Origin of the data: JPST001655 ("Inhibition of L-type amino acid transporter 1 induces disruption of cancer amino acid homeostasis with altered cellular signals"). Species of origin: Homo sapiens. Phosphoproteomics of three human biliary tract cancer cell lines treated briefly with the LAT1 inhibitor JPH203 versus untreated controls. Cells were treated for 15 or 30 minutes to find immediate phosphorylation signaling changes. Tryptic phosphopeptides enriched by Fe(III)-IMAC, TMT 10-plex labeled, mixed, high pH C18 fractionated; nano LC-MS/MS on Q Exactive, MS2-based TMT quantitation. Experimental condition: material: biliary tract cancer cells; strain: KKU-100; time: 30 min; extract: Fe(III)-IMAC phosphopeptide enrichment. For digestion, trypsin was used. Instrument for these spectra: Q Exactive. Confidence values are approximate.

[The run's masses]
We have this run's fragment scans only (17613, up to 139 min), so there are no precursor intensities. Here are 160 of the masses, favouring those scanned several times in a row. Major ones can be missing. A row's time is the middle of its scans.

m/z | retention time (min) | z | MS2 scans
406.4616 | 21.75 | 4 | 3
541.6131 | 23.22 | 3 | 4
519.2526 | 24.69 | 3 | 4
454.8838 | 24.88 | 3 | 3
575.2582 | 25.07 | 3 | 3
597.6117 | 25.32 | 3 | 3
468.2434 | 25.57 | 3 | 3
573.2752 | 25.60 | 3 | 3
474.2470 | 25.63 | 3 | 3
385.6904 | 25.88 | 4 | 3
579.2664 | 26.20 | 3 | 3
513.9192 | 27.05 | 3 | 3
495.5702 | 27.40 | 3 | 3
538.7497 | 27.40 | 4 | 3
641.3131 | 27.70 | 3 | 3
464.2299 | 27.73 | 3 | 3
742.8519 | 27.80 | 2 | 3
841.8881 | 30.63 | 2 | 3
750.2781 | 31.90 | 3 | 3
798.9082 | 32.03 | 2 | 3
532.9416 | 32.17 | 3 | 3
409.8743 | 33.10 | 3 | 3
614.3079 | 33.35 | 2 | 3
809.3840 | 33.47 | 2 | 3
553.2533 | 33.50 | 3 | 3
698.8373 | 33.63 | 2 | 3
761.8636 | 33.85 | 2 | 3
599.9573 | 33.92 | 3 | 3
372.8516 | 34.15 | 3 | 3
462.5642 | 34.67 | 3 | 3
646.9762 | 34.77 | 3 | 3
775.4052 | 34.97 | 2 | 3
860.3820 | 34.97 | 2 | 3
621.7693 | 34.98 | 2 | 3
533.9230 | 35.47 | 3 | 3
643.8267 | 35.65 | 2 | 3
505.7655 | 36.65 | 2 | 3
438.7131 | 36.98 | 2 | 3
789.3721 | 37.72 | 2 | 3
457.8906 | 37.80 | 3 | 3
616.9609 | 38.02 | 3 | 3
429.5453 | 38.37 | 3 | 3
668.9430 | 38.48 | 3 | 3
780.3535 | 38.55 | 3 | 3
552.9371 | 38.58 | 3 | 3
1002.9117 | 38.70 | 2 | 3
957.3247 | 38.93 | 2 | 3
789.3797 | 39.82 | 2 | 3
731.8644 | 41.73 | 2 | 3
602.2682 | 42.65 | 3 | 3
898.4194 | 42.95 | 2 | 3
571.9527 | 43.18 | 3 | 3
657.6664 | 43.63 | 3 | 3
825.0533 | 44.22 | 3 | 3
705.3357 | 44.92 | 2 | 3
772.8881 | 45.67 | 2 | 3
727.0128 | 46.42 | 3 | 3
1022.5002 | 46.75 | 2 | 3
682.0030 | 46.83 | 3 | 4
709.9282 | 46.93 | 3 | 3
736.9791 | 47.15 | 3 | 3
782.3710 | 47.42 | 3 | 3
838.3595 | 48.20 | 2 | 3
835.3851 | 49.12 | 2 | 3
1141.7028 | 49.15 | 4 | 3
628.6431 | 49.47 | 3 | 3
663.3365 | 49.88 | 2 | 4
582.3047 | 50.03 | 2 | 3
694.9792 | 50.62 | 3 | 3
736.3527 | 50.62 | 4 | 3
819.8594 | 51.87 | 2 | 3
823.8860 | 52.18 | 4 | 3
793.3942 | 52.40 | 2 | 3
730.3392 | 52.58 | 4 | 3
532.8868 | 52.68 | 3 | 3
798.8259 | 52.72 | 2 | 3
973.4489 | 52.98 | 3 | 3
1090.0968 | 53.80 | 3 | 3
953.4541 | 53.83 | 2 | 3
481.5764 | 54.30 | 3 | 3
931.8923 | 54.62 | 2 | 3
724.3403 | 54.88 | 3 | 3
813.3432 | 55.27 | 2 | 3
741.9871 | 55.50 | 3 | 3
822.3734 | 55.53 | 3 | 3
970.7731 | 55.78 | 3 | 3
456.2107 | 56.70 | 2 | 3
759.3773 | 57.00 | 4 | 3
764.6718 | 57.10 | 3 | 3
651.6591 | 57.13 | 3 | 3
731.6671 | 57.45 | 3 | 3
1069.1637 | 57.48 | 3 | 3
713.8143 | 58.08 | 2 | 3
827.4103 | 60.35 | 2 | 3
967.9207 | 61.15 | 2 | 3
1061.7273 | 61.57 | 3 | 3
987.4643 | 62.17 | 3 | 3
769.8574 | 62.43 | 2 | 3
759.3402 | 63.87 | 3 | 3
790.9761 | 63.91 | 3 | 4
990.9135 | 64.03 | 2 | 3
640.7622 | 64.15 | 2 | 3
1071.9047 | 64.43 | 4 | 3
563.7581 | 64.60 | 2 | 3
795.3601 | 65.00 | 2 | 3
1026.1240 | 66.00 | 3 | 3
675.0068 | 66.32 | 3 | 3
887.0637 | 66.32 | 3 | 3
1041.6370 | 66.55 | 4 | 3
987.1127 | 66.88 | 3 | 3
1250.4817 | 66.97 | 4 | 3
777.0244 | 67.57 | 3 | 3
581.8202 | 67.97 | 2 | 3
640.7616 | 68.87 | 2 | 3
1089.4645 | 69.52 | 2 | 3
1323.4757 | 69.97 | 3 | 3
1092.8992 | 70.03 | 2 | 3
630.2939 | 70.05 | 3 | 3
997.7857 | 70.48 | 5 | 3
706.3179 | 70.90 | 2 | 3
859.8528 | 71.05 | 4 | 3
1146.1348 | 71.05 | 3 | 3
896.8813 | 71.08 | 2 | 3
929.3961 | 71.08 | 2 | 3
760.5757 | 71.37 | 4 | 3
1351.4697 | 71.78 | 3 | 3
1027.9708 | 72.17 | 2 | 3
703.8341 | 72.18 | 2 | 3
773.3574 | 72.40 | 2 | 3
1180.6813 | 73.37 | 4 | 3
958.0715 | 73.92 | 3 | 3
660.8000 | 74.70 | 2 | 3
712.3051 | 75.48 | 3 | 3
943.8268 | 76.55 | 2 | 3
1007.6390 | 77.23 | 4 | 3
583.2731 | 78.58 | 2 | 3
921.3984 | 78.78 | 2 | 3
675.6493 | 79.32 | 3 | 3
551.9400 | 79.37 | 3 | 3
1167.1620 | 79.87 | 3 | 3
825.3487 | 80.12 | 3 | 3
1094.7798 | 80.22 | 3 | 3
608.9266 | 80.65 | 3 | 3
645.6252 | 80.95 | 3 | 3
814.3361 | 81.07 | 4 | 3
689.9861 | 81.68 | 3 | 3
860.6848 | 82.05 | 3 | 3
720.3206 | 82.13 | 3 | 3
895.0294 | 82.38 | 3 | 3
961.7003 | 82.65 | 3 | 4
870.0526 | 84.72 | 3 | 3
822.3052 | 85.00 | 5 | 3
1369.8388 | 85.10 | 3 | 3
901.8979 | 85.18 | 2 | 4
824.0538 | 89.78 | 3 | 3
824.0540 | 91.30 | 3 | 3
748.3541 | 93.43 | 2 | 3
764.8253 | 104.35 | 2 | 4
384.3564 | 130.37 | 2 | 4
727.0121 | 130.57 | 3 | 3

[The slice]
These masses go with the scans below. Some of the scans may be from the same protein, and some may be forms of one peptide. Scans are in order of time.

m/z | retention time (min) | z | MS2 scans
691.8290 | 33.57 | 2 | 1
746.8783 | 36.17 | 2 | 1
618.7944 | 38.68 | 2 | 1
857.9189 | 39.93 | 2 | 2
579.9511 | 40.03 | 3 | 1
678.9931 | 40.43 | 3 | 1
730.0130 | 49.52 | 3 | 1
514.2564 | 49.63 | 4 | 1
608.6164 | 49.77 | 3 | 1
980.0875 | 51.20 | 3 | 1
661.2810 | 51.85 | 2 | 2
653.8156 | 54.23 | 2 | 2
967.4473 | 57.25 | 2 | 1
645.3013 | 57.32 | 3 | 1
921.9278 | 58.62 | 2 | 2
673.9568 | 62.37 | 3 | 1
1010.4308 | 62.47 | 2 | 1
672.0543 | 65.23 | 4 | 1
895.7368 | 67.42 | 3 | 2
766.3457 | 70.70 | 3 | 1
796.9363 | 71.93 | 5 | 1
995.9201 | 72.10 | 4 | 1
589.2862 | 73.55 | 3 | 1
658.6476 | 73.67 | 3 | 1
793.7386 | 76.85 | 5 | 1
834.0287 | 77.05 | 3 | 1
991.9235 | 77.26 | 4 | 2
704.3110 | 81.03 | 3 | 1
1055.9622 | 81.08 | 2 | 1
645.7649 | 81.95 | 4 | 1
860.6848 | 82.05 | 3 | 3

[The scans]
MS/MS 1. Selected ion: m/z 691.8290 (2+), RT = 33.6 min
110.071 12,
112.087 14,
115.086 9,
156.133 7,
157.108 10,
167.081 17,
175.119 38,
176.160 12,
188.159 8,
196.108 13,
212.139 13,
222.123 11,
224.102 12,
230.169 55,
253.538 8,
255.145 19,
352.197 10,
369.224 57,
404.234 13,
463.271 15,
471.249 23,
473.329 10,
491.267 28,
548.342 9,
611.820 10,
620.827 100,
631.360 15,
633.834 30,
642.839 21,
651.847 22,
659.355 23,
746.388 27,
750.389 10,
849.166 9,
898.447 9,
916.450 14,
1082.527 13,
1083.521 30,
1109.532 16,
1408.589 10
Suggested sequence: [TMT6plex]-SSSPASTS[Phospho]PPR
Assignment confidence: probable
Close rivals: none close
Protein: T-complex protein 11-like protein 2 (TCP11L2, Q8N4U5)
Peaks accounted for:
112.087,imm(R-NH3)
157.108,y1-H2O
175.119,y1
230.169,whole tag
255.145,y2-NH3
352.197,y3-NH3
369.224,y3
404.234,b2
463.271,a3
491.267,b3
631.360,a5
642.839,parent-H3PO4++
659.355,b5
746.388,b6
916.450,b8-H3PO4

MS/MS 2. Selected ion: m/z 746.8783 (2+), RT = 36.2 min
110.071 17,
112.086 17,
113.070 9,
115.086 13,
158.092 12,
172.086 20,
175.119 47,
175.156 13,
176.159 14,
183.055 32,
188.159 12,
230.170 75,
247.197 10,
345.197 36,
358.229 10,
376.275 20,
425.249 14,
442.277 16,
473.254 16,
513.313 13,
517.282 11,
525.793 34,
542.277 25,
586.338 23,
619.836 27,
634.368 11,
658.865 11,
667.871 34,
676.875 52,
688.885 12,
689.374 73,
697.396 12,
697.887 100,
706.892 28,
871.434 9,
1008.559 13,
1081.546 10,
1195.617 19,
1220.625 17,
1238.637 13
Suggested sequence: [TMT6plex]-DQS[Phospho]PSRAPGLR
Assignment confidence: probable
Close rivals: [TMT6plex]-DQSPS[Phospho]RAPGLR, outside chance
The fragments leave the site open.
Protein: Heme oxygenase 1 (HMOX1, P09601)
Fragments explained for the first candidate:
112.086,imm(R-NH3)
158.092,y1-NH3
175.119,y1
230.170,whole tag
345.197,b1
425.249,y4-NH3
442.277,y4
473.254,b2
513.313,y5
525.793,y10-H3PO4++
542.277,b3-H3PO4
697.887,parent-H3PO4++

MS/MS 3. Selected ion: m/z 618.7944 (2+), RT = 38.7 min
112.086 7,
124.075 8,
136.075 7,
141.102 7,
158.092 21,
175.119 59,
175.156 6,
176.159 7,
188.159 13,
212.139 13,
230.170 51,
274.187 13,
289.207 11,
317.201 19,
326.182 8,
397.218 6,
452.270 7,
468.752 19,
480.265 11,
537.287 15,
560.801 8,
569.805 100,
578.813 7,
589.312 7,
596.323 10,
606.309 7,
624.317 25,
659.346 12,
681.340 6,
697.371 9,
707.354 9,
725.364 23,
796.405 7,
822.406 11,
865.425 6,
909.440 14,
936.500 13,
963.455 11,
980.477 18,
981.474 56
Suggested sequence: [TMT6plex]-SYGSTAS[Phospho]VR
Assignment confidence: secure
Close rivals: none close
Protein: LysM and putative peptidoglycan-binding domain-containing protein 2 (LYSMD2, Q8IV50)
Peaks accounted for:
112.086,imm(R-NH3)
136.075,imm(Y)
158.092,y1-NH3
175.119,y1
230.170,whole tag
274.187,y2
289.207,a1
317.201,b1
452.270,a2
480.265,b2
537.287,b3
569.805,parent-H3PO4++
596.323,a4
606.309,b4-H2O
624.317,b4
659.346,y7-H3PO4
697.371,a5
707.354,b5-H2O
725.364,b5
796.405,b6
822.406,y8-H3PO4
865.425,b7-H3PO4

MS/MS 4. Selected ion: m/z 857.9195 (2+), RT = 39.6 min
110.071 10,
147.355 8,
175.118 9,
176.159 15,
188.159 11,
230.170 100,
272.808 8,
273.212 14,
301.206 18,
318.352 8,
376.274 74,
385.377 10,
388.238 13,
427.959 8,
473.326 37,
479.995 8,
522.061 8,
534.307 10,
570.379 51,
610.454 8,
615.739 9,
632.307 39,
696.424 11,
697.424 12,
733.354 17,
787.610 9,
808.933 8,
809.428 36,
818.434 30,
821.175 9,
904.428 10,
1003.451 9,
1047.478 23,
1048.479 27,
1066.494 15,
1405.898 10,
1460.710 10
Suggested sequence: [TMT6plex]-ASEDTTSGS[Phospho]PPK[TMT6plex]
Assignment confidence: probable
Close rivals: [TMT6plex]-ASEDTTS[Phospho]GSPPK[TMT6plex], outside chance; [TMT6plex]-ASEDTT[Phospho]SGSPPK[TMT6plex], outside chance
The fragments leave the site open.
Protein: Apoptosis inhibitor 5 (API5, Q9BZZ5)
Fragments explained for the first candidate:
230.170,whole tag
273.212,a1
301.206,b1
376.274,y1
388.238,b2
473.326,y2
570.379,y3
632.307,b4
696.424,y5-H3PO4
733.354,b5
808.933,parent-H3PO4++
1047.478,b9-H3PO4
1048.479,b9-H3PO4 13C
1066.494,y8-NH3

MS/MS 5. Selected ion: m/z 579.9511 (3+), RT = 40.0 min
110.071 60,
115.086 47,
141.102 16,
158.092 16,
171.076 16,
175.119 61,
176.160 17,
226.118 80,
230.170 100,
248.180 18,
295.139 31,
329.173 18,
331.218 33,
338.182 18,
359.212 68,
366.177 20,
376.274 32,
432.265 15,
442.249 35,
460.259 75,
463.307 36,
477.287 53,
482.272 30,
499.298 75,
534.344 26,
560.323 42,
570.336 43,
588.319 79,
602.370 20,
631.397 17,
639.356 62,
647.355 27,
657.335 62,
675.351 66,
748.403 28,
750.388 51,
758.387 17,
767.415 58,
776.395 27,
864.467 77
Suggested sequence: [TMT6plex]-ETQSTPQS[Phospho]APQVR
Assignment confidence: secure
Close rivals: none close
Protein: Isoform 2 of Ras GTPase-activating protein nGAP (RASAL2, Q9UJF2-2) (or a close relative)
Peaks accounted for:
158.092,y1-NH3
175.119,y1
226.118,int. PQ
230.170,whole tag
331.218,a1
359.212,b1
432.265,a2
442.249,b2-H2O
460.259,b2
482.272,y4-NH3
499.298,y4
560.323,a3
570.336,y5
588.319,b3
639.356,y6-H3PO4
647.355,a4
657.335,b4-H2O
675.351,b4
748.403,a5
758.387,b5-H2O
767.415,y7-H3PO4
776.395,b5
864.467,y8-H3PO4

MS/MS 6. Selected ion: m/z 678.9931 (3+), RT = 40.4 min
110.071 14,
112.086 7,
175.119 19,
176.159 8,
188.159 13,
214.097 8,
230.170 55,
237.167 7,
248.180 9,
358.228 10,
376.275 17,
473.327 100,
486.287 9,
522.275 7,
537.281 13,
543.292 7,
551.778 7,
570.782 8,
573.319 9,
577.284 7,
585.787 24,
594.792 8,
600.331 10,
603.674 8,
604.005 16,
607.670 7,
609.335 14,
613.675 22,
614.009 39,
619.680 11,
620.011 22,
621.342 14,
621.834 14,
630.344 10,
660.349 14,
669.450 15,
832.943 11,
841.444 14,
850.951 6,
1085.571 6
Suggested sequence: [TMT6plex]-QQSSSS[Phospho]RES[Phospho]PVPK[TMT6plex]
Assignment confidence: uncertain
Close rivals: [TMT6plex]-QQSSS[Phospho]SRES[Phospho]PVPK[TMT6plex], uncertain; [TMT6plex]-QQSSS[Phospho]S[Phospho]RESPVPK[TMT6plex], outside chance
The fragments leave the site open.
Protein: Isoform 2 of Ras GTPase-activating protein nGAP (RASAL2, Q9UJF2-2) (or a close relative)
Fragments explained for the first candidate:
112.086,imm(R-NH3)
230.170,whole tag
237.167,y2++
358.228,b1
376.275,y1
473.327,y2
486.287,b2
573.319,b3
660.349,b4
669.450,y4

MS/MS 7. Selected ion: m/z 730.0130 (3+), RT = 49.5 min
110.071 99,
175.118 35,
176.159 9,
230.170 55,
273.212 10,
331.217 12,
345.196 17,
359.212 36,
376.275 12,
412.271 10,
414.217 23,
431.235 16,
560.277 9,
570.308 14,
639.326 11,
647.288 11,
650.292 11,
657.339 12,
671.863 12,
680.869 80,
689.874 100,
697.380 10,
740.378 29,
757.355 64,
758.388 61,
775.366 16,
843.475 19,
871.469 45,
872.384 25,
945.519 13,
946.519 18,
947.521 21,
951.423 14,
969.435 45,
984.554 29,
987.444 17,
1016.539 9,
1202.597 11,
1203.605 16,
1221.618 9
Suggested sequence: [TMT6plex]-EPNSTILHPN[Deamidated]GGT[Phospho]EQGAR
Assignment confidence: probable
Close rivals: none close
Protein: Plasma membrane ascorbate-dependent reductase CYBRD1 (CYBRD1, Q53TN4)
Peaks accounted for:
110.071,imm(H)
175.118,y1
230.170,whole tag
331.217,a1
359.212,b1
431.235,y4
560.277,y5
570.308,b3
639.326,b4-H2O
657.339,b4
740.378,b5-H2O
757.355,y8-H3PO4
758.388,b5
843.475,a6
871.469,b6
872.384,y9-H3PO4
969.435,y10-H3PO4
984.554,b7

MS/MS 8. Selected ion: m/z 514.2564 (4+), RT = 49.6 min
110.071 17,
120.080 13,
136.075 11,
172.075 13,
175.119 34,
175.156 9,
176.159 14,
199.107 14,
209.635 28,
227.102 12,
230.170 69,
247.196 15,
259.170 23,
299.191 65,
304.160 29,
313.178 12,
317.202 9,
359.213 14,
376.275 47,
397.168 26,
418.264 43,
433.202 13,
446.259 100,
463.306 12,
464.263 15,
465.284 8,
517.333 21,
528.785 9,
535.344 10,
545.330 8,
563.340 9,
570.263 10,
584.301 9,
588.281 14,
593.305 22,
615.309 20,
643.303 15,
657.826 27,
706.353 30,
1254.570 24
Suggested sequence: [TMT6plex]-S[Phospho]FVPEEEK[TMT6plex]HEER
Assignment confidence: secure
Close rivals: none close
Protein: PHD finger protein 14 (PHF14, O94880)
Peaks accounted for:
110.071,imm(H)
120.080,imm(F)
175.119,y1
199.107,int. PE-CO
227.102,int. PE
230.170,whole tag
304.160,y2
397.168,b1
433.202,y3
446.259,b2-H3PO4
464.263,y5++
528.785,y6++
545.330,b3-H3PO4
570.263,y4
584.301,y7-H2O++
593.305,y7++
615.309,a3
643.303,b3
657.826,y8++
706.353,y9++

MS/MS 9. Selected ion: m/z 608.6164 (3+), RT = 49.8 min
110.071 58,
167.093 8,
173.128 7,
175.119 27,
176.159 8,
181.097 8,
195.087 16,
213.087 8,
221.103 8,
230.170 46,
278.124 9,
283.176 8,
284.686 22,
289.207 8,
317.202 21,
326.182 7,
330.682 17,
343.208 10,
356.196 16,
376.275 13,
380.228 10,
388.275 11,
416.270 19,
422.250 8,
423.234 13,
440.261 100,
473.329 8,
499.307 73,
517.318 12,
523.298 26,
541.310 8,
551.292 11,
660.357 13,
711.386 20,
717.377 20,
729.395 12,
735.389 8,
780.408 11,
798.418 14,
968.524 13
Suggested sequence: [TMT6plex]-SVTPDS[Phospho]LGHT[Phospho]PPAR
Assignment confidence: favoured
Close rivals: [TMT6plex]-SVT[Phospho]PDSLGHT[Phospho]PPAR, outside chance
The fragments leave the site open.
Protein: Insulin receptor substrate 1 (IRS1, P35568)
Fragments explained for the first candidate:
110.071,imm(H)
167.093,int. GH-CO
175.119,y1
195.087,int. GH
213.087,int. PD
230.170,whole tag
289.207,a1
317.202,b1
326.182,y3-NH3
330.682,y6-H3PO4++
343.208,y3
388.275,a2
416.270,b2
422.250,y4-H2O
423.234,y4-NH3
440.261,y4
499.307,b3-H2O
517.318,b3
523.298,y5-H3PO4
660.357,y6-H3PO4
711.386,b5-H2O
717.377,y7-H3PO4
729.395,b5
798.418,b6-H3PO4
968.524,b8-H3PO4

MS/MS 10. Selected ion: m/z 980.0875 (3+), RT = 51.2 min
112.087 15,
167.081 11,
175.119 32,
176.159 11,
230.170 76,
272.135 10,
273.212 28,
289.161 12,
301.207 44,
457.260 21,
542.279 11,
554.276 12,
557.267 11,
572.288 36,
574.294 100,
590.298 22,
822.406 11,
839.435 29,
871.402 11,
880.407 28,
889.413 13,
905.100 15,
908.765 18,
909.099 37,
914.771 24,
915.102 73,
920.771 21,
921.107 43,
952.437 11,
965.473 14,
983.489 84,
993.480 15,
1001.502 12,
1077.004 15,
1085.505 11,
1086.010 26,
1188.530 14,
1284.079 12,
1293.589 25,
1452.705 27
Suggested sequence: [TMT6plex]-ASS[Phospho]DGEGTMSRPASVDGSPVS[Phospho]PSTNR
Assignment confidence: uncertain
Close rivals: [TMT6plex]-ASSDGEGT[Phospho]MSRPASVDGSPVS[Phospho]PSTNR, outside chance; [TMT6plex]-AS[Phospho]SDGEGTMSRPASVDGSPVS[Phospho]PSTNR, outside chance; [TMT6plex]-ASSDGEGTMS[Phospho]RPASVDGSPVS[Phospho]PSTNR, outside chance
The fragments leave the site open.
Protein: Insulin receptor substrate 1 (IRS1, P35568)
Fragments explained for the first candidate:
112.087,imm(R-NH3)
175.119,y1
230.170,whole tag
272.135,y2-NH3
273.212,a1
289.161,y2
301.207,b1
457.260,b3-H3PO4
557.267,y5-NH3
572.288,b4-H3PO4
574.294,y5
839.435,y8-H3PO4
880.407,b16-H3PO4++
952.437,b18-H3PO4++
983.489,y10-H3PO4
1086.010,y22-H3PO4++
1452.705,y15-H3PO4

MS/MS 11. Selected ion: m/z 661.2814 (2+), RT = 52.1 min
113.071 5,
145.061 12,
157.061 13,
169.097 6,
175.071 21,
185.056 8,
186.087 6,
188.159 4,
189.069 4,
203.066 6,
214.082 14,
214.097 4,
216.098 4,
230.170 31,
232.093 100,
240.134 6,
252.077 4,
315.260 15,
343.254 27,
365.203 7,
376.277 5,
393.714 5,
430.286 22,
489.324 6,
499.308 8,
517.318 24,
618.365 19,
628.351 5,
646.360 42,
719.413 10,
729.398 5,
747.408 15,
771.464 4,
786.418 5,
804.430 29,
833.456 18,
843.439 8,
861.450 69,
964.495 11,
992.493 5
Suggested sequence: [TMT6plex]-LSSETGGMGS[Phospho]S
Assignment confidence: probable
Close rivals: [TMT6plex]-LSSETGGMGSS[Phospho], outside chance
The fragments leave the site open.
Protein: Poly(rC)-binding protein 2 (PCBP2, Q15366)
Fragments explained for the first candidate:
175.071,y2-H3PO4
189.069,int. GM
216.098,int. TGG
230.170,whole tag
232.093,y3-H3PO4
315.260,a1
343.254,b1
430.286,b2
489.324,a3
499.308,b3-H2O
517.318,b3
618.365,a4
628.351,b4-H2O
646.360,b4
719.413,a5
729.398,b5-H2O
747.408,b5
786.418,b6-H2O
804.430,b6
833.456,a7
843.439,b7-H2O
861.450,b7
964.495,a8
992.493,b8

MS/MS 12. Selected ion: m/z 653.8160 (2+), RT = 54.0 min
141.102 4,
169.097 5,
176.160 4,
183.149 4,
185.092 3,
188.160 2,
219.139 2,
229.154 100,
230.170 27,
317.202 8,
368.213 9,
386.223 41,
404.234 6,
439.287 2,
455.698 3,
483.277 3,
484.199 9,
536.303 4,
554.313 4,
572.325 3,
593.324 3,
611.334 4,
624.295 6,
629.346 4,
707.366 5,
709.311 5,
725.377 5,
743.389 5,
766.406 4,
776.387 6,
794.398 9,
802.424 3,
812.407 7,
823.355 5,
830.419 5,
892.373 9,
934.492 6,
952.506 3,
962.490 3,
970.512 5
Suggested sequence: [TMT6plex]-SS[Phospho]PAGNSPAPL
Assignment confidence: probable
Close rivals: [TMT6plex]-SSPAGNS[Phospho]PAPL, outside chance
The fragments leave the site open.
Protein: Isoform 2 of Retrotransposon-derived protein PEG10 (PEG10, Q86TG7-2) (or a close relative)
Fragments explained for the first candidate:
141.102,int. PA-CO
169.097,int. PA
185.092,int. SP
229.154,y2
230.170,whole tag
317.202,b1
386.223,b2-H3PO4
483.277,b3-H3PO4
484.199,b2
554.313,b4-H3PO4
611.334,b5-H3PO4
709.311,b5
725.377,b6-H3PO4
812.407,b7-H3PO4
823.355,b6
892.373,b7-H2O

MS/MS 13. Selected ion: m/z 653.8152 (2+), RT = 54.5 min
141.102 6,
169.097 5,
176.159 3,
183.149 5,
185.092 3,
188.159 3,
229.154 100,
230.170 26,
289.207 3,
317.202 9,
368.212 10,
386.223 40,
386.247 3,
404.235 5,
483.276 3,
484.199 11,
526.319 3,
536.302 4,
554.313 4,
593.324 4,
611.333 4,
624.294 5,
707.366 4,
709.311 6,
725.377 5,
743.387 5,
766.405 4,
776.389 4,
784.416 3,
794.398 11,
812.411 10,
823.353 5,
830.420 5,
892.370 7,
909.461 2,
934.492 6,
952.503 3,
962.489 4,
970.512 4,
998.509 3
Same precursor as scan 12. Shared peaks include scan 12's b1, b2, b5, b6 and y2.
Suggested sequence: [TMT6plex]-SS[Phospho]PAGNSPAPL
Assignment confidence: secure
Close rivals: none close
Protein: Isoform 2 of Retrotransposon-derived protein PEG10 (PEG10, Q86TG7-2) (or a close relative)
Peaks accounted for:
141.102,int. PA-CO
169.097,int. PA
185.092,int. SP
229.154,y2
230.170,whole tag
289.207,a1
317.202,b1
386.223,b2-H3PO4
483.276,b3-H3PO4
484.199,b2
554.313,b4-H3PO4
611.333,b5-H3PO4
709.311,b5
725.377,b6-H3PO4
812.411,b7-H3PO4
823.353,b6
892.370,b7-H2O
909.461,b8-H3PO4

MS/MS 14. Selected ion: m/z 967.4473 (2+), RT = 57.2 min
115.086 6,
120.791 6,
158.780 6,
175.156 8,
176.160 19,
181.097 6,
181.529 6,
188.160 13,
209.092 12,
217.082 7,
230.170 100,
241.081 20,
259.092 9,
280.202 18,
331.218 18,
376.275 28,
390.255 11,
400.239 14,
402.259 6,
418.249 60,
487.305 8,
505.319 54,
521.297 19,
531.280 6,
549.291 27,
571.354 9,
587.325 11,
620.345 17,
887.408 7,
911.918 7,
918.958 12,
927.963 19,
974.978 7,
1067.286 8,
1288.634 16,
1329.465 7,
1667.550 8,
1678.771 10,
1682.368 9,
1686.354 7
Suggested sequence: [TMT6plex]-TSMPS[Phospho]GDESIDEK[TMT6plex]
Assignment confidence: probable
Close rivals: [TMT6plex]-TSMPSGDES[Phospho]IDEK[TMT6plex], outside chance
The fragments leave the site open.
Protein: DNA excision repair protein ERCC-6 (ERCC6, Q03468)
Fragments explained for the first candidate:
217.082,int. ES
230.170,whole tag
331.218,b1
376.275,y1
390.255,a2
400.239,b2-H2O
418.249,b2
487.305,y2-H2O
505.319,y2
521.297,a3
531.280,b3-H2O
549.291,b3
620.345,y3
887.408,b7-H3PO4

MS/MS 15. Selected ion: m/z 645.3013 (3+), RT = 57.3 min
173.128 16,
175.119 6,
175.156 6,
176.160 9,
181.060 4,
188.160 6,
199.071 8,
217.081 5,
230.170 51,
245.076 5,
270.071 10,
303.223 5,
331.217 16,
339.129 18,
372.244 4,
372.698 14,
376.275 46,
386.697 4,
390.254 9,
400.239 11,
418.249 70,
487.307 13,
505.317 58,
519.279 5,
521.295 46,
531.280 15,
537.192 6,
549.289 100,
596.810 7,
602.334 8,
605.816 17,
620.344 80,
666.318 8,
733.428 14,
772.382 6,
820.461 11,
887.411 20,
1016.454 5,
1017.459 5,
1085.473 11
The same neutral mass as scan 14, at another charge and at about the same time. Shared peaks include scan 14's b1, b2, b3, y1, y2 and y3.
Suggested sequence: [TMT6plex]-TSMPS[Phospho]GDESIDEK[TMT6plex]
Assignment confidence: secure
Close rivals: none close
Protein: DNA excision repair protein ERCC-6 (ERCC6, Q03468)
Peaks accounted for:
199.071,int. ES-H2O
217.081,int. ES
230.170,whole tag
245.076,int. DE
303.223,a1
331.217,b1
376.275,y1
390.254,a2
400.239,b2-H2O
418.249,b2
487.307,y2-H2O
505.317,y2
521.295,a3
531.280,b3-H2O
549.289,b3
602.334,y3-H2O
620.344,y3
733.428,y4
772.382,b6-H3PO4
820.461,y5
887.411,b7-H3PO4
1016.454,b8-H3PO4
1017.459,b8-H3PO4 13C

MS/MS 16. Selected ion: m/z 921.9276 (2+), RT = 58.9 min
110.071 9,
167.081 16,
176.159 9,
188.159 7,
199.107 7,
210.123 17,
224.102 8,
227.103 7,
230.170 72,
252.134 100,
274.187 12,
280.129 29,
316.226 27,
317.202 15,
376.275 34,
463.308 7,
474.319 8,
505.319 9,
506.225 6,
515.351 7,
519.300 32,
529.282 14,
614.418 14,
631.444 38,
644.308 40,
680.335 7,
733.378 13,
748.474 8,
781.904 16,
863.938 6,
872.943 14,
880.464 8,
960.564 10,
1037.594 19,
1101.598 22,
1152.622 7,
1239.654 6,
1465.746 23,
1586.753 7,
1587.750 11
Suggested sequence: [Acetyl]-AS[Phospho]PPESDGFSDVRK[TMT6plex]
Assignment confidence: secure
Close rivals: none close
Protein: Insulin receptor substrate 1 (IRS1, P35568)
Peaks accounted for:
230.170,whole tag
280.129,b3-H3PO4
376.275,y1
506.225,b5-H3PO4
515.351,y2-NH3
519.300,y7++
614.418,y3-NH3
631.444,y3
733.378,y11++
781.904,y12++
872.943,parent-H3PO4++
1037.594,y7
1152.622,y8
1239.654,y9
1465.746,y11

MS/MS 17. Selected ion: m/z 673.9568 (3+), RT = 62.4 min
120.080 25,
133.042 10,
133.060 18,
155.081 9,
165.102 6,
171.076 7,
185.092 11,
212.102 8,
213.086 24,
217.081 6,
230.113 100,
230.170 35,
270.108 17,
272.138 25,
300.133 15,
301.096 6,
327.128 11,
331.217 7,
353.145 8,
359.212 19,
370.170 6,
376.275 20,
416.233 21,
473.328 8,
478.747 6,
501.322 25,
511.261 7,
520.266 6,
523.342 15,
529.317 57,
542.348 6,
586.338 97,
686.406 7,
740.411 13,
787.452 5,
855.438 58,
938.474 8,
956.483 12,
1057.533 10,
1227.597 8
Suggested sequence: [TMT6plex]-EGLGPGDTTSTFC[Carbamidomethyl]GT[Phospho]PN
Assignment confidence: favoured
Close rivals: [TMT6plex]-EGLGPGDTTS[Phospho]TFC[Carbamidomethyl]GTPN, outside chance; [TMT6plex]-EGLGPGDTTST[Phospho]FC[Carbamidomethyl]GTPN, outside chance
The fragments leave the site open.
Protein: Protein kinase C zeta type (PRKCZ, Q05513)
Fragments explained for the first candidate:
120.080,imm(F)
133.042,imm(C(cam))
133.060,y1
155.081,int. GP
212.102,y2-H2O
213.086,y2-NH3
217.081,int. DT
230.113,y2
230.170,whole tag
270.108,int. PGD
327.128,int. GPGD
331.217,a1
359.212,b1
370.170,y4-H3PO4
416.233,b2
501.322,a3
529.317,b3
586.338,b4
740.411,b6
855.438,b7
938.474,b8-H2O
956.483,b8
1057.533,b9
1227.597,b11-H2O

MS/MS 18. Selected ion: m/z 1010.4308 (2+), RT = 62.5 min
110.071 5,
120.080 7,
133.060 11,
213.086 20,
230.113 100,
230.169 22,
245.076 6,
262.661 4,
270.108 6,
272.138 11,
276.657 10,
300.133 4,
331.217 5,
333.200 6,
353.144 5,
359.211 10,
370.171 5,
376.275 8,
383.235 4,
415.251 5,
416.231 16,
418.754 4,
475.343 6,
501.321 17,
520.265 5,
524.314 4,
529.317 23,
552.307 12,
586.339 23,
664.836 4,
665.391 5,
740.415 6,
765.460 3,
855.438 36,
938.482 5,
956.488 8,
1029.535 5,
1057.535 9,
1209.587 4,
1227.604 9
Suggested sequence: [TMT6plex]-EGLGPGDTTSTFC[Carbamidomethyl]GT[Phospho]PN
Assignment confidence: uncertain
Close rivals: [TMT6plex]-EGLGPGDTTS[Phospho]TFC[Carbamidomethyl]GTPN, outside chance; [TMT6plex]-EGLGPGDTTST[Phospho]FC[Carbamidomethyl]GTPN, outside chance
The fragments leave the site open.
Protein: Protein kinase C zeta type (PRKCZ, Q05513)
Fragments explained for the first candidate:
120.080,imm(F)
133.060,y1
213.086,y2-NH3
230.113,y2
230.169,whole tag
270.108,int. PGD
331.217,a1
359.211,b1
370.171,y4-H3PO4
416.231,b2
501.321,a3
529.317,b3
586.339,b4
740.415,b6
855.438,b7
938.482,b8-H2O
956.488,b8
1029.535,a9
1057.535,b9
1227.604,b11-H2O

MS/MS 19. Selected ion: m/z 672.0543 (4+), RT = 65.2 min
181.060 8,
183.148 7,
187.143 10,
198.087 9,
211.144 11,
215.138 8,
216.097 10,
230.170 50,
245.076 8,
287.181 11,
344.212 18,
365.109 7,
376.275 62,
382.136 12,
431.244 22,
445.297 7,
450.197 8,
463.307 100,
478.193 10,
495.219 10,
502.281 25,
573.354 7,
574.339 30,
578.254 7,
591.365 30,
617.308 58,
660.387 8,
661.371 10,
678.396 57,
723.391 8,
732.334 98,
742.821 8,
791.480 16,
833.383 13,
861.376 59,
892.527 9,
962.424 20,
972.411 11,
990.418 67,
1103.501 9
Suggested sequence: [TMT6plex]-NSADDEELT[Phospho]NDS[Phospho]LTLSQSK[TMT6plex]
Assignment confidence: probable
Close rivals: [TMT6plex]-NSADDEELTNDS[Phospho]LT[Phospho]LSQSK[TMT6plex], outside chance
The fragments leave the site open.
Protein: PHD finger protein 14 (PHF14, O94880)
Fragments explained for the first candidate:
187.143,int. LT-CO
198.087,int. SQ-H2O
215.138,int. LT
216.097,int. SQ
230.170,whole tag
245.076,int. DE
287.181,y3-H2O++
344.212,b1
376.275,y1
382.136,int. S[Phospho]LT
431.244,b2
445.297,y2-H2O
463.307,y2
495.219,int. S[Phospho]LTL
502.281,b3
573.354,y3-H2O
574.339,y3-NH3
591.365,y3
617.308,b4
660.387,y4-H2O
661.371,y4-NH3
678.396,y4
732.334,b5
791.480,y5
833.383,a6
861.376,b6
892.527,y6
962.424,a7
972.411,b7-H2O
990.418,b7
1103.501,b8

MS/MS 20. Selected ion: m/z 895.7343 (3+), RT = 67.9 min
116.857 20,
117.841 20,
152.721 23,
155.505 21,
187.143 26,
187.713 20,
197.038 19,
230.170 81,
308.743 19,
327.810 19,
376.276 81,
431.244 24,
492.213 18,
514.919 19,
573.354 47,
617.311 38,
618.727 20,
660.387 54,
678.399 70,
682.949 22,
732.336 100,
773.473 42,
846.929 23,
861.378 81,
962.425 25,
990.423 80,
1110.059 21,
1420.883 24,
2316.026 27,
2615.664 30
Suggested sequence: [TMT6plex]-NSADDEELTNDS[Phospho]LTLSQS[Phospho]K[TMT6plex]
Assignment confidence: uncertain
Close rivals: [TMT6plex]-NSADDEELT[Phospho]NDSLTLSQS[Phospho]K[TMT6plex], outside chance; [TMT6plex]-NSADDEELTNDSLT[Phospho]LSQS[Phospho]K[TMT6plex], outside chance
The fragments leave the site open.
Protein: PHD finger protein 14 (PHF14, O94880)
Fragments explained for the first candidate:
230.170,whole tag
376.276,y1
431.244,b2
573.354,y3-H3PO4
617.311,b4
660.387,y4-H3PO4
732.336,b5
773.473,y5-H3PO4
861.378,b6
962.425,a7
990.423,b7

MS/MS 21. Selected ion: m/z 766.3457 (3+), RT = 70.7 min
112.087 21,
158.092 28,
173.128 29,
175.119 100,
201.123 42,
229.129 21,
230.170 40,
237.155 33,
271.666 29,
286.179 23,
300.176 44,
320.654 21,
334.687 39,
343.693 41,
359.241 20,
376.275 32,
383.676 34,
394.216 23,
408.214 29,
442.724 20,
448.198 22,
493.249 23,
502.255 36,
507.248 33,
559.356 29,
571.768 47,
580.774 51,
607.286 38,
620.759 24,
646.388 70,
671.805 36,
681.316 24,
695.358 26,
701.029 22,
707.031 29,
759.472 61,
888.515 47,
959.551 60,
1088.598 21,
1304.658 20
Suggested sequence: [TMT6plex]-SRS[Phospho]GS[Phospho]ESEEAELSLSLAR
Assignment confidence: favoured
Close rivals: [TMT6plex]-SRS[Phospho]GSES[Phospho]EEAELSLSLAR, outside chance
The fragments leave the site open.
Protein: LysM and putative peptidoglycan-binding domain-containing protein 2 (LYSMD2, Q8IV50)
Fragments explained for the first candidate:
112.087,imm(R-NH3)
158.092,y1-NH3
173.128,int. LS-CO
175.119,y1
201.123,int. LS
229.129,y2-NH3
230.170,whole tag
237.155,b2++
271.666,b3-H3PO4++
300.176,b4-H3PO4++
320.654,b3++
359.241,y3
383.676,b5-H3PO4++
448.198,b6-H3PO4++
559.356,y5
620.759,b9-H3PO4++
646.388,y6
759.472,y7
888.515,y8
959.551,y9
1088.598,y10
1304.658,y12

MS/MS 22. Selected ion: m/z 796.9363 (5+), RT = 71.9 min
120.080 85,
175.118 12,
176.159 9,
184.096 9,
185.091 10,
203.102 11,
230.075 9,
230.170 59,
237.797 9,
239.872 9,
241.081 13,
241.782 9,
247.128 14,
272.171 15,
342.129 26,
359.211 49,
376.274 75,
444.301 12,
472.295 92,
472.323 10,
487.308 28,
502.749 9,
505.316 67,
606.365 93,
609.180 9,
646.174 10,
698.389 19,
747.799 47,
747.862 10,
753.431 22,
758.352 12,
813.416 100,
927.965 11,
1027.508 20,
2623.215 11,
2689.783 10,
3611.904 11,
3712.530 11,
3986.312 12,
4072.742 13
Suggested sequence: [TMT6plex]-EIPEDVDM[Oxidation]EEEK[TMT6plex]ES[Phospho]EDS[Phospho]DEENDFTEK[TMT6plex]
Assignment confidence: probable
Close rivals: none close
Protein: WD repeat-containing protein 75 (WDR75, Q8IWA0)
Peaks accounted for:
120.080,imm(F)
230.075,int. ND
230.170,whole tag
342.129,int. PED
359.211,b1
376.274,y1
444.301,a2
472.295,b2
487.308,y2-H2O
505.316,y2
606.365,y3
698.389,b4
753.431,y4
813.416,b5
1027.508,b7

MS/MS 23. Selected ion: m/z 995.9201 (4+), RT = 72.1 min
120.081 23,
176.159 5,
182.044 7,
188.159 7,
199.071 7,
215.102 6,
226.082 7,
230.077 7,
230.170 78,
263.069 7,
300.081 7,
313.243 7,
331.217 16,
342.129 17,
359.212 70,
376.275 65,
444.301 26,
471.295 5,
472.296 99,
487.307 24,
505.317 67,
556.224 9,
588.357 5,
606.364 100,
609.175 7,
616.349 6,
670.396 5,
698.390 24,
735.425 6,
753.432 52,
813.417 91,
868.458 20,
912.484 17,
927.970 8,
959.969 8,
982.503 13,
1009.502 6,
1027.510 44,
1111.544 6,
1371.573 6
Same neutral mass as scan 22, in a different charge state and at about the same time. The peaks in common include that scan's b2, b4, b5, b7, y1, y2, y3 and y4.
Suggested sequence: [TMT6plex]-EIPEDVDM[Oxidation]EEEK[TMT6plex]ES[Phospho]EDS[Phospho]DEENDFTEK[TMT6plex]
Assignment confidence: secure
Close rivals: none close
Protein: WD repeat-containing protein 75 (WDR75, Q8IWA0)
Peaks accounted for:
120.081,imm(F)
215.102,int. DV
230.077,int. ND
230.170,whole tag
263.069,int. DM[Oxidation]
331.217,a1
342.129,int. PED
359.212,b1
376.275,y1
444.301,a2
472.296,b2
487.307,y2-H2O
505.317,y2
556.224,int. PEDVD
588.357,y3-H2O
606.364,y3
616.349,int. EEK[TMT6plex]
670.396,a4
698.390,b4
735.425,y4-H2O
753.432,y4
813.417,b5
868.458,y5
912.484,b6
959.969,b12++
982.503,y6
1009.502,b7-H2O
1027.510,b7
1111.544,y7

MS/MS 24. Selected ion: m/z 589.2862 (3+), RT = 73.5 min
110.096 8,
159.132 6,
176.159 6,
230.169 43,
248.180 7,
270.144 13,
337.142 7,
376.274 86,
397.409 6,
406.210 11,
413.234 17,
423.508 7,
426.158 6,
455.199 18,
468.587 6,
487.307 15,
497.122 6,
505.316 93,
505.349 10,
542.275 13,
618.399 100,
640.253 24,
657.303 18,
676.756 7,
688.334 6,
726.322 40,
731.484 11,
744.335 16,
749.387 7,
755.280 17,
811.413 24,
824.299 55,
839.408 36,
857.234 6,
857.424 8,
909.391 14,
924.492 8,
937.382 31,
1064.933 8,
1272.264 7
Suggested sequence: [TMT6plex]-S[Phospho]NEDS[Phospho]LILEK[TMT6plex]
Assignment confidence: secure
Close rivals: none close
Protein: PHD finger protein 14 (PHF14, O94880)
Peaks accounted for:
230.169,whole tag
376.274,y1
413.234,b2-H3PO4
487.307,y2-H2O
505.316,y2
542.275,b3-H3PO4
618.399,y3
640.253,b3
657.303,b4-H3PO4
731.484,y4
755.280,b4
824.299,b5-H3PO4
937.382,b6-H3PO4

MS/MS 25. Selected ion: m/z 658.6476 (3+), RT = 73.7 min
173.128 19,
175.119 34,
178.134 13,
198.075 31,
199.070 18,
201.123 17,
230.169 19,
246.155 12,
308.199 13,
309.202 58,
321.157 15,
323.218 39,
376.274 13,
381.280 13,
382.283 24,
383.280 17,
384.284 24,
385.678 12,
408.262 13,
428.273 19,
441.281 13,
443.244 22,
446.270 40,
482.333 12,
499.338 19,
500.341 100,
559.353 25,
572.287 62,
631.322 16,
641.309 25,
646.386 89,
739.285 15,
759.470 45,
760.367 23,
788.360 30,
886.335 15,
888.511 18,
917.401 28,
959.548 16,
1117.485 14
Suggested sequence: [TMT6plex]-SGS[Phospho]ESEEAELSLSLAR
Assignment confidence: favoured
Close rivals: [TMT6plex]-S[Phospho]GSESEEAELSLSLAR, outside chance
The fragments leave the site open.
Protein: LysM and putative peptidoglycan-binding domain-containing protein 2 (LYSMD2, Q8IV50)
Fragments explained for the first candidate:
173.128,int. LS-CO
175.119,y1
201.123,int. LS
230.169,whole tag
246.155,y2
443.244,b3-H3PO4
446.270,y4
559.353,y5
572.287,b4-H3PO4
646.386,y6
739.285,b5-H2O
759.470,y7
788.360,b6-H3PO4
886.335,b6
888.511,y8
917.401,b7-H3PO4
959.548,y9
1117.485,b9-H3PO4

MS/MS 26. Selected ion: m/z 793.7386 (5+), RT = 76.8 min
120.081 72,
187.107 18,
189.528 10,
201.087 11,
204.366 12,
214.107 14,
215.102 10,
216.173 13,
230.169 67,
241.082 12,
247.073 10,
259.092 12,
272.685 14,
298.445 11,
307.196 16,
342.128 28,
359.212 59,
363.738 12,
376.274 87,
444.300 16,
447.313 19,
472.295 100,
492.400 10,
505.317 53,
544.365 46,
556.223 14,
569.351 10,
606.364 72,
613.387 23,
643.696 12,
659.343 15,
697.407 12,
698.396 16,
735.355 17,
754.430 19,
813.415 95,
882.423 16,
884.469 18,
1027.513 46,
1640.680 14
Against scan 22, the neutral mass is about 15.99 Da lighter. The peaks in common include that scan's b1, b2, b4, b5, b7, y1, y2 and y3.
Suggested sequence: [TMT6plex]-EIPEDVDMEEEK[TMT6plex]ES[Phospho]EDS[Phospho]DEENDFTEK[TMT6plex]
Assignment confidence: probable
Close rivals: none close
Protein: WD repeat-containing protein 75 (WDR75, Q8IWA0)
Peaks accounted for:
120.081,imm(F)
187.107,int. DV-CO
215.102,int. DV
230.169,whole tag
241.082,int. EE-H2O
247.073,int. DM
259.092,int. EE
342.128,int. PED
359.212,b1
376.274,y1
444.300,a2
472.295,b2
505.317,y2
556.223,int. PEDVD
569.351,b3
606.364,y3
698.396,b4
813.415,b5
1027.513,b7

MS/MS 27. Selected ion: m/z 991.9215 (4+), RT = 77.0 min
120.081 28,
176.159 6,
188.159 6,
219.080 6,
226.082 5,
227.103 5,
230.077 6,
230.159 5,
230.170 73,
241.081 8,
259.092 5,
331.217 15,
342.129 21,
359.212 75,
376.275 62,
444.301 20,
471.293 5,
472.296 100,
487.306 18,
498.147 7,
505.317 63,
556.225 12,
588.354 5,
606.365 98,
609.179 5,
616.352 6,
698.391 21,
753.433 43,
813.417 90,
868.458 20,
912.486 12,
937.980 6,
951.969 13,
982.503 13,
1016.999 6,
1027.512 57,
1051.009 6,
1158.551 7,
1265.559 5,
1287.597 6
Same neutral mass as scan 26, in a different charge state and at about the same time. Shared peaks include that scan's b1, b2, b4, b5, b7, y1, y2 and y3.
Suggested sequence: [TMT6plex]-EIPEDVDMEEEK[TMT6plex]ES[Phospho]EDS[Phospho]DEENDFTEK[TMT6plex]
Assignment confidence: secure
Close rivals: none close
Protein: WD repeat-containing protein 75 (WDR75, Q8IWA0)
Peaks accounted for:
120.081,imm(F)
227.103,int. PE
230.077,int. ND
230.170,whole tag
241.081,int. EE-H2O
259.092,int. EE
331.217,a1
342.129,int. PED
359.212,b1
376.275,y1
444.301,a2
472.296,b2
487.306,y2-H2O
505.317,y2
556.225,int. PEDVD
588.354,y3-H2O
606.365,y3
616.352,int. EEK[TMT6plex]
698.391,b4
753.433,y4
813.417,b5
868.458,y5
912.486,b6
951.969,b12++
982.503,y6
1027.512,b7
1051.009,b14-H3PO4++
1158.551,b8
1287.597,b9

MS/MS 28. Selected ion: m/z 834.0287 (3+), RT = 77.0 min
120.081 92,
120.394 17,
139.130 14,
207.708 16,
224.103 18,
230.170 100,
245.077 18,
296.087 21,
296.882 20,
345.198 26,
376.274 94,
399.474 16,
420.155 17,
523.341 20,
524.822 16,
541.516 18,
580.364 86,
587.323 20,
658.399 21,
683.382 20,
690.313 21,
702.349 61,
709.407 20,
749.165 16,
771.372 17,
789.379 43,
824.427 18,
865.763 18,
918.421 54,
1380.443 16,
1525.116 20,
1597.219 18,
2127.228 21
Suggested sequence: [TMT6plex]-LEDDSEES[Phospho]DAEFDEGFK[TMT6plex]
Assignment confidence: secure
Close rivals: none close
Protein: DNA excision repair protein ERCC-6 (ERCC6, Q03468)
Peaks accounted for:
120.081,imm(F)
230.170,whole tag
245.077,int. ED
376.274,y1
523.341,y2
580.364,y3
587.323,b3
702.349,b4
709.407,y4
771.372,b5-H2O
789.379,b5
824.427,y5
918.421,b6

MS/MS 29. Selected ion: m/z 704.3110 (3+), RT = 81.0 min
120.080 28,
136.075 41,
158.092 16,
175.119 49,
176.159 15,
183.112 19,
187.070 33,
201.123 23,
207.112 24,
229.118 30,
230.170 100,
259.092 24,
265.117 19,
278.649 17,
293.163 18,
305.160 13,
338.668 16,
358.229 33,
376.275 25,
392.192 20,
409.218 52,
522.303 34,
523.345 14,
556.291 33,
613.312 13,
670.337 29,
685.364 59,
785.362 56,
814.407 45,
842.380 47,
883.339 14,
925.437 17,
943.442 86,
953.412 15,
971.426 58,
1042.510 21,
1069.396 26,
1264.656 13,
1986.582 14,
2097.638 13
Suggested sequence: [TMT6plex]-QES[Phospho]GGDGEVEEYLSFR
Assignment confidence: secure
Close rivals: none close
Protein: DNA excision repair protein ERCC-6 (ERCC6, Q03468)
Peaks accounted for:
120.080,imm(F)
136.075,imm(Y)
158.092,y1-NH3
175.119,y1
183.112,int. LS-H2O
187.070,int. GE
201.123,int. LS
229.118,int. EV
230.170,whole tag
259.092,int. EE
305.160,y2-NH3
358.229,b1
392.192,y3-NH3
409.218,y3
522.303,y4
556.291,b3-H3PO4
613.312,b4-H3PO4
670.337,b5-H3PO4
685.364,y5
785.362,b6-H3PO4
814.407,y6
842.380,b7-H3PO4
883.339,b6
925.437,y7-H2O
943.442,y7
971.426,b8-H3PO4
1042.510,y8
1069.396,b8

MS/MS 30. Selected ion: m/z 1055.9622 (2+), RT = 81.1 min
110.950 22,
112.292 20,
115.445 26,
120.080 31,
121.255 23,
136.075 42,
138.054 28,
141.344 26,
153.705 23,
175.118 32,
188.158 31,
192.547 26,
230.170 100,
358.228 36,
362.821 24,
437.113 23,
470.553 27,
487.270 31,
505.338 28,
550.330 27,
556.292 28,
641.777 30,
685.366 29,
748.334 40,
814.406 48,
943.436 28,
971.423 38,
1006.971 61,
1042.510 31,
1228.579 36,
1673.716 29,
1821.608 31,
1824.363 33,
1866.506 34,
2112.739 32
Same neutral mass as scan 29, at another charge and at about the same time. Shared peaks include scan 29's b1, y1, y5, y6 and y8.
Suggested sequence: [TMT6plex]-QES[Phospho]GGDGEVEEYLSFR
Assignment confidence: secure
Close rivals: none close
Protein: DNA excision repair protein ERCC-6 (ERCC6, Q03468)
Peaks accounted for:
120.080,imm(F)
136.075,imm(Y)
175.118,y1
230.170,whole tag
358.228,b1
487.270,b2
556.292,b3-H3PO4
685.366,y5
814.406,y6
971.423,b8-H3PO4
1006.971,parent-H3PO4++
1042.510,y8
1228.579,y10

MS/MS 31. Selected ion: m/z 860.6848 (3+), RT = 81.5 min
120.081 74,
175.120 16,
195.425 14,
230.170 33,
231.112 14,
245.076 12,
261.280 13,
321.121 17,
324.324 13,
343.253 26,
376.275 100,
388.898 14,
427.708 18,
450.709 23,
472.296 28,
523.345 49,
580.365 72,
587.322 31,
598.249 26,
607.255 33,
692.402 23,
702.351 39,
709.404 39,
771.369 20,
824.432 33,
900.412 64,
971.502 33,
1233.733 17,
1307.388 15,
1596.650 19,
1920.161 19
Compared with scan 28, this peptide measures about 79.97 Da heavier. The peaks in common include that scan's b3, b4, y1, y2, y3, y4 and y5.
Suggested sequence: [TMT6plex]-LEDDS[Phospho]EES[Phospho]DAEFDEGFK[TMT6plex]
Assignment confidence: secure
Close rivals: none close
Protein: DNA excision repair protein ERCC-6 (ERCC6, Q03468)
Peaks accounted for:
120.081,imm(F)
230.170,whole tag
245.076,int. ED
343.253,b1
376.275,y1
472.296,b2
523.345,y2
580.365,y3
587.322,b3
702.351,b4
709.404,y4
771.369,b5-H3PO4
824.432,y5
900.412,b6-H3PO4
971.502,y6

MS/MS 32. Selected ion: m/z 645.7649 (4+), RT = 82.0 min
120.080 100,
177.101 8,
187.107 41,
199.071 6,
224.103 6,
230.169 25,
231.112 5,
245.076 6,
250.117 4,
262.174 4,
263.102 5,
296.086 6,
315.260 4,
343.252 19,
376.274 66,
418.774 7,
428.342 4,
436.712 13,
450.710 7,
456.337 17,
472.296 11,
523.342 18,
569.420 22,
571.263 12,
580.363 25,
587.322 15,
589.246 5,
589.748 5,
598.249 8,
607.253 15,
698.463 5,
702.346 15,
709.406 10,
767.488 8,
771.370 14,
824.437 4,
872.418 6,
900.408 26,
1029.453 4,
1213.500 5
The same neutral mass as scan 31, in a different charge state and at about the same time. Shared peaks include scan 31's b2, b3, b4, y1, y2, y3, y4 and y5.
Suggested sequence: [TMT6plex]-LEDDS[Phospho]EES[Phospho]DAEFDEGFK[TMT6plex]
Assignment confidence: secure
Close rivals: none close
Protein: DNA excision repair protein ERCC-6 (ERCC6, Q03468)
Peaks accounted for:
120.080,imm(F)
230.169,whole tag
245.076,int. ED
262.174,y2++
263.102,int. FD
315.260,a1
343.252,b1
376.274,y1
472.296,b2
523.342,y2
580.363,y3
587.322,b3
702.346,b4
709.406,y4
771.370,b5-H3PO4
824.437,y5
900.408,b6-H3PO4
1029.453,b7-H3PO4

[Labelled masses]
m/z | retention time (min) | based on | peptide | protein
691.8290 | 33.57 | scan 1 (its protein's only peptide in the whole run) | [TMT6plex]-SSSPASTS[Phospho]PPR | TCP11L2 (rests on one peptide)
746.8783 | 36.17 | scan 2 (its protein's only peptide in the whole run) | [TMT6plex]-DQS[Phospho]PSRAPGLR (site uncertain) | HMOX1 (rests on one peptide)
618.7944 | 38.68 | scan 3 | [TMT6plex]-SYGSTAS[Phospho]VR | LYSMD2
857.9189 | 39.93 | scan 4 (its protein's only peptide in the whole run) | [TMT6plex]-ASEDTTSGS[Phospho]PPK[TMT6plex] (site uncertain) | API5 (rests on one peptide)
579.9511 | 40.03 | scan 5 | [TMT6plex]-ETQSTPQS[Phospho]APQVR | RASAL2 (or a close relative)
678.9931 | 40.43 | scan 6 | [TMT6plex]-QQSSSS[Phospho]RES[Phospho]PVPK[TMT6plex] (site uncertain) | RASAL2 (or a close relative)
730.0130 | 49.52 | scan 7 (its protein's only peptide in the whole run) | [TMT6plex]-EPNSTILHPN[Deamidated]GGT[Phospho]EQGAR | CYBRD1 (rests on one peptide)
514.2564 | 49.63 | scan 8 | [TMT6plex]-S[Phospho]FVPEEEK[TMT6plex]HEER | PHF14
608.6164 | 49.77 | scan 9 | [TMT6plex]-SVTPDS[Phospho]LGHT[Phospho]PPAR (site uncertain) | IRS1
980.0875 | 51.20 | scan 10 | [TMT6plex]-ASS[Phospho]DGEGTMSRPASVDGSPVS[Phospho]PSTNR (site uncertain) | IRS1
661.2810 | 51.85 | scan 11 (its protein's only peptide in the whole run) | [TMT6plex]-LSSETGGMGS[Phospho]S (site uncertain) | PCBP2 (rests on one peptide)
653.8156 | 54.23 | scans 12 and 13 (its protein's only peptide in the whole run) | [TMT6plex]-SS[Phospho]PAGNSPAPL | PEG10 (or a close relative) (rests on one peptide)
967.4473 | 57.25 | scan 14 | [TMT6plex]-TSMPS[Phospho]GDESIDEK[TMT6plex] (site uncertain) | ERCC6
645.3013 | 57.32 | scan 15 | [TMT6plex]-TSMPS[Phospho]GDESIDEK[TMT6plex] | ERCC6
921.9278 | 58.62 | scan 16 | [Acetyl]-AS[Phospho]PPESDGFSDVRK[TMT6plex] | IRS1
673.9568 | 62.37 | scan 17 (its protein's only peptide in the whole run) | [TMT6plex]-EGLGPGDTTSTFC[Carbamidomethyl]GT[Phospho]PN (site uncertain) | PRKCZ (rests on one peptide)
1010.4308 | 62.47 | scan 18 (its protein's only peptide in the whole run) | [TMT6plex]-EGLGPGDTTSTFC[Carbamidomethyl]GT[Phospho]PN (site uncertain) | PRKCZ (rests on one peptide)
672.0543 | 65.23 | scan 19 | [TMT6plex]-NSADDEELT[Phospho]NDS[Phospho]LTLSQSK[TMT6plex] (site uncertain) | PHF14
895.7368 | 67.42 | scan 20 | [TMT6plex]-NSADDEELTNDS[Phospho]LTLSQS[Phospho]K[TMT6plex] (site uncertain) | PHF14
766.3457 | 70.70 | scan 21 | [TMT6plex]-SRS[Phospho]GS[Phospho]ESEEAELSLSLAR (site uncertain) | LYSMD2
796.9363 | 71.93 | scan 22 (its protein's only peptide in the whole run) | [TMT6plex]-EIPEDVDM[Oxidation]EEEK[TMT6plex]ES[Phospho]EDS[Phospho]DEENDFTEK[TMT6plex] | WDR75 (rests on one peptide)
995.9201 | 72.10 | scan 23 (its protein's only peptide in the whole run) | [TMT6plex]-EIPEDVDM[Oxidation]EEEK[TMT6plex]ES[Phospho]EDS[Phospho]DEENDFTEK[TMT6plex] | WDR75 (rests on one peptide)
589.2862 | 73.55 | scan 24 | [TMT6plex]-S[Phospho]NEDS[Phospho]LILEK[TMT6plex] | PHF14
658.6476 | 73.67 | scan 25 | [TMT6plex]-SGS[Phospho]ESEEAELSLSLAR (site uncertain) | LYSMD2
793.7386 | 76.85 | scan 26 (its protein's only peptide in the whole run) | [TMT6plex]-EIPEDVDMEEEK[TMT6plex]ES[Phospho]EDS[Phospho]DEENDFTEK[TMT6plex] | WDR75 (rests on one peptide)
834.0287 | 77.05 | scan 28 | [TMT6plex]-LEDDSEES[Phospho]DAEFDEGFK[TMT6plex] | ERCC6
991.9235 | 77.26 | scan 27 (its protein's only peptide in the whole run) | [TMT6plex]-EIPEDVDMEEEK[TMT6plex]ES[Phospho]EDS[Phospho]DEENDFTEK[TMT6plex] | WDR75 (rests on one peptide)
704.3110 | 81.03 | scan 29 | [TMT6plex]-QES[Phospho]GGDGEVEEYLSFR | ERCC6
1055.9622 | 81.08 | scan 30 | [TMT6plex]-QES[Phospho]GGDGEVEEYLSFR | ERCC6
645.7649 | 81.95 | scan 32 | [TMT6plex]-LEDDS[Phospho]EES[Phospho]DAEFDEGFK[TMT6plex] | ERCC6
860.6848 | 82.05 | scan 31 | [TMT6plex]-LEDDS[Phospho]EES[Phospho]DAEFDEGFK[TMT6plex] | ERCC6

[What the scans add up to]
- Scans 3, 21 and 25: 3 peptides of LysM and putative peptidoglycan-binding domain-containing protein 2 (LYSMD2, Q8IV50). These scans cover residues 29-46 and 51-59 of its 215 residues.
- Scans 5 and 6: 2 peptides of Isoform 2 of Ras GTPase-activating protein nGAP (RASAL2, Q9UJF2-2). These scans cover residues 892-904 and 1061-1073 of its 1280 residues. Each could also come from a close relative.
- Scans 8, 19, 20 and 24: 3 peptides of PHD finger protein 14 (PHF14, O94880). These scans cover residues 279-307 and 835-846 of its 948 residues.
- Scans 9, 10 and 16: 3 peptides of Insulin receptor substrate 1 (IRS1, P35568). These scans cover residues 2-15, 328-353 and 444-457 of its 1242 residues.
- Scans 14, 15, 28, 29, 30, 31 and 32: 3 peptides of DNA excision repair protein ERCC-6 (ERCC6, Q03468). These scans cover residues 33-48, 482-498 and 1138-1150 of its 1493 residues.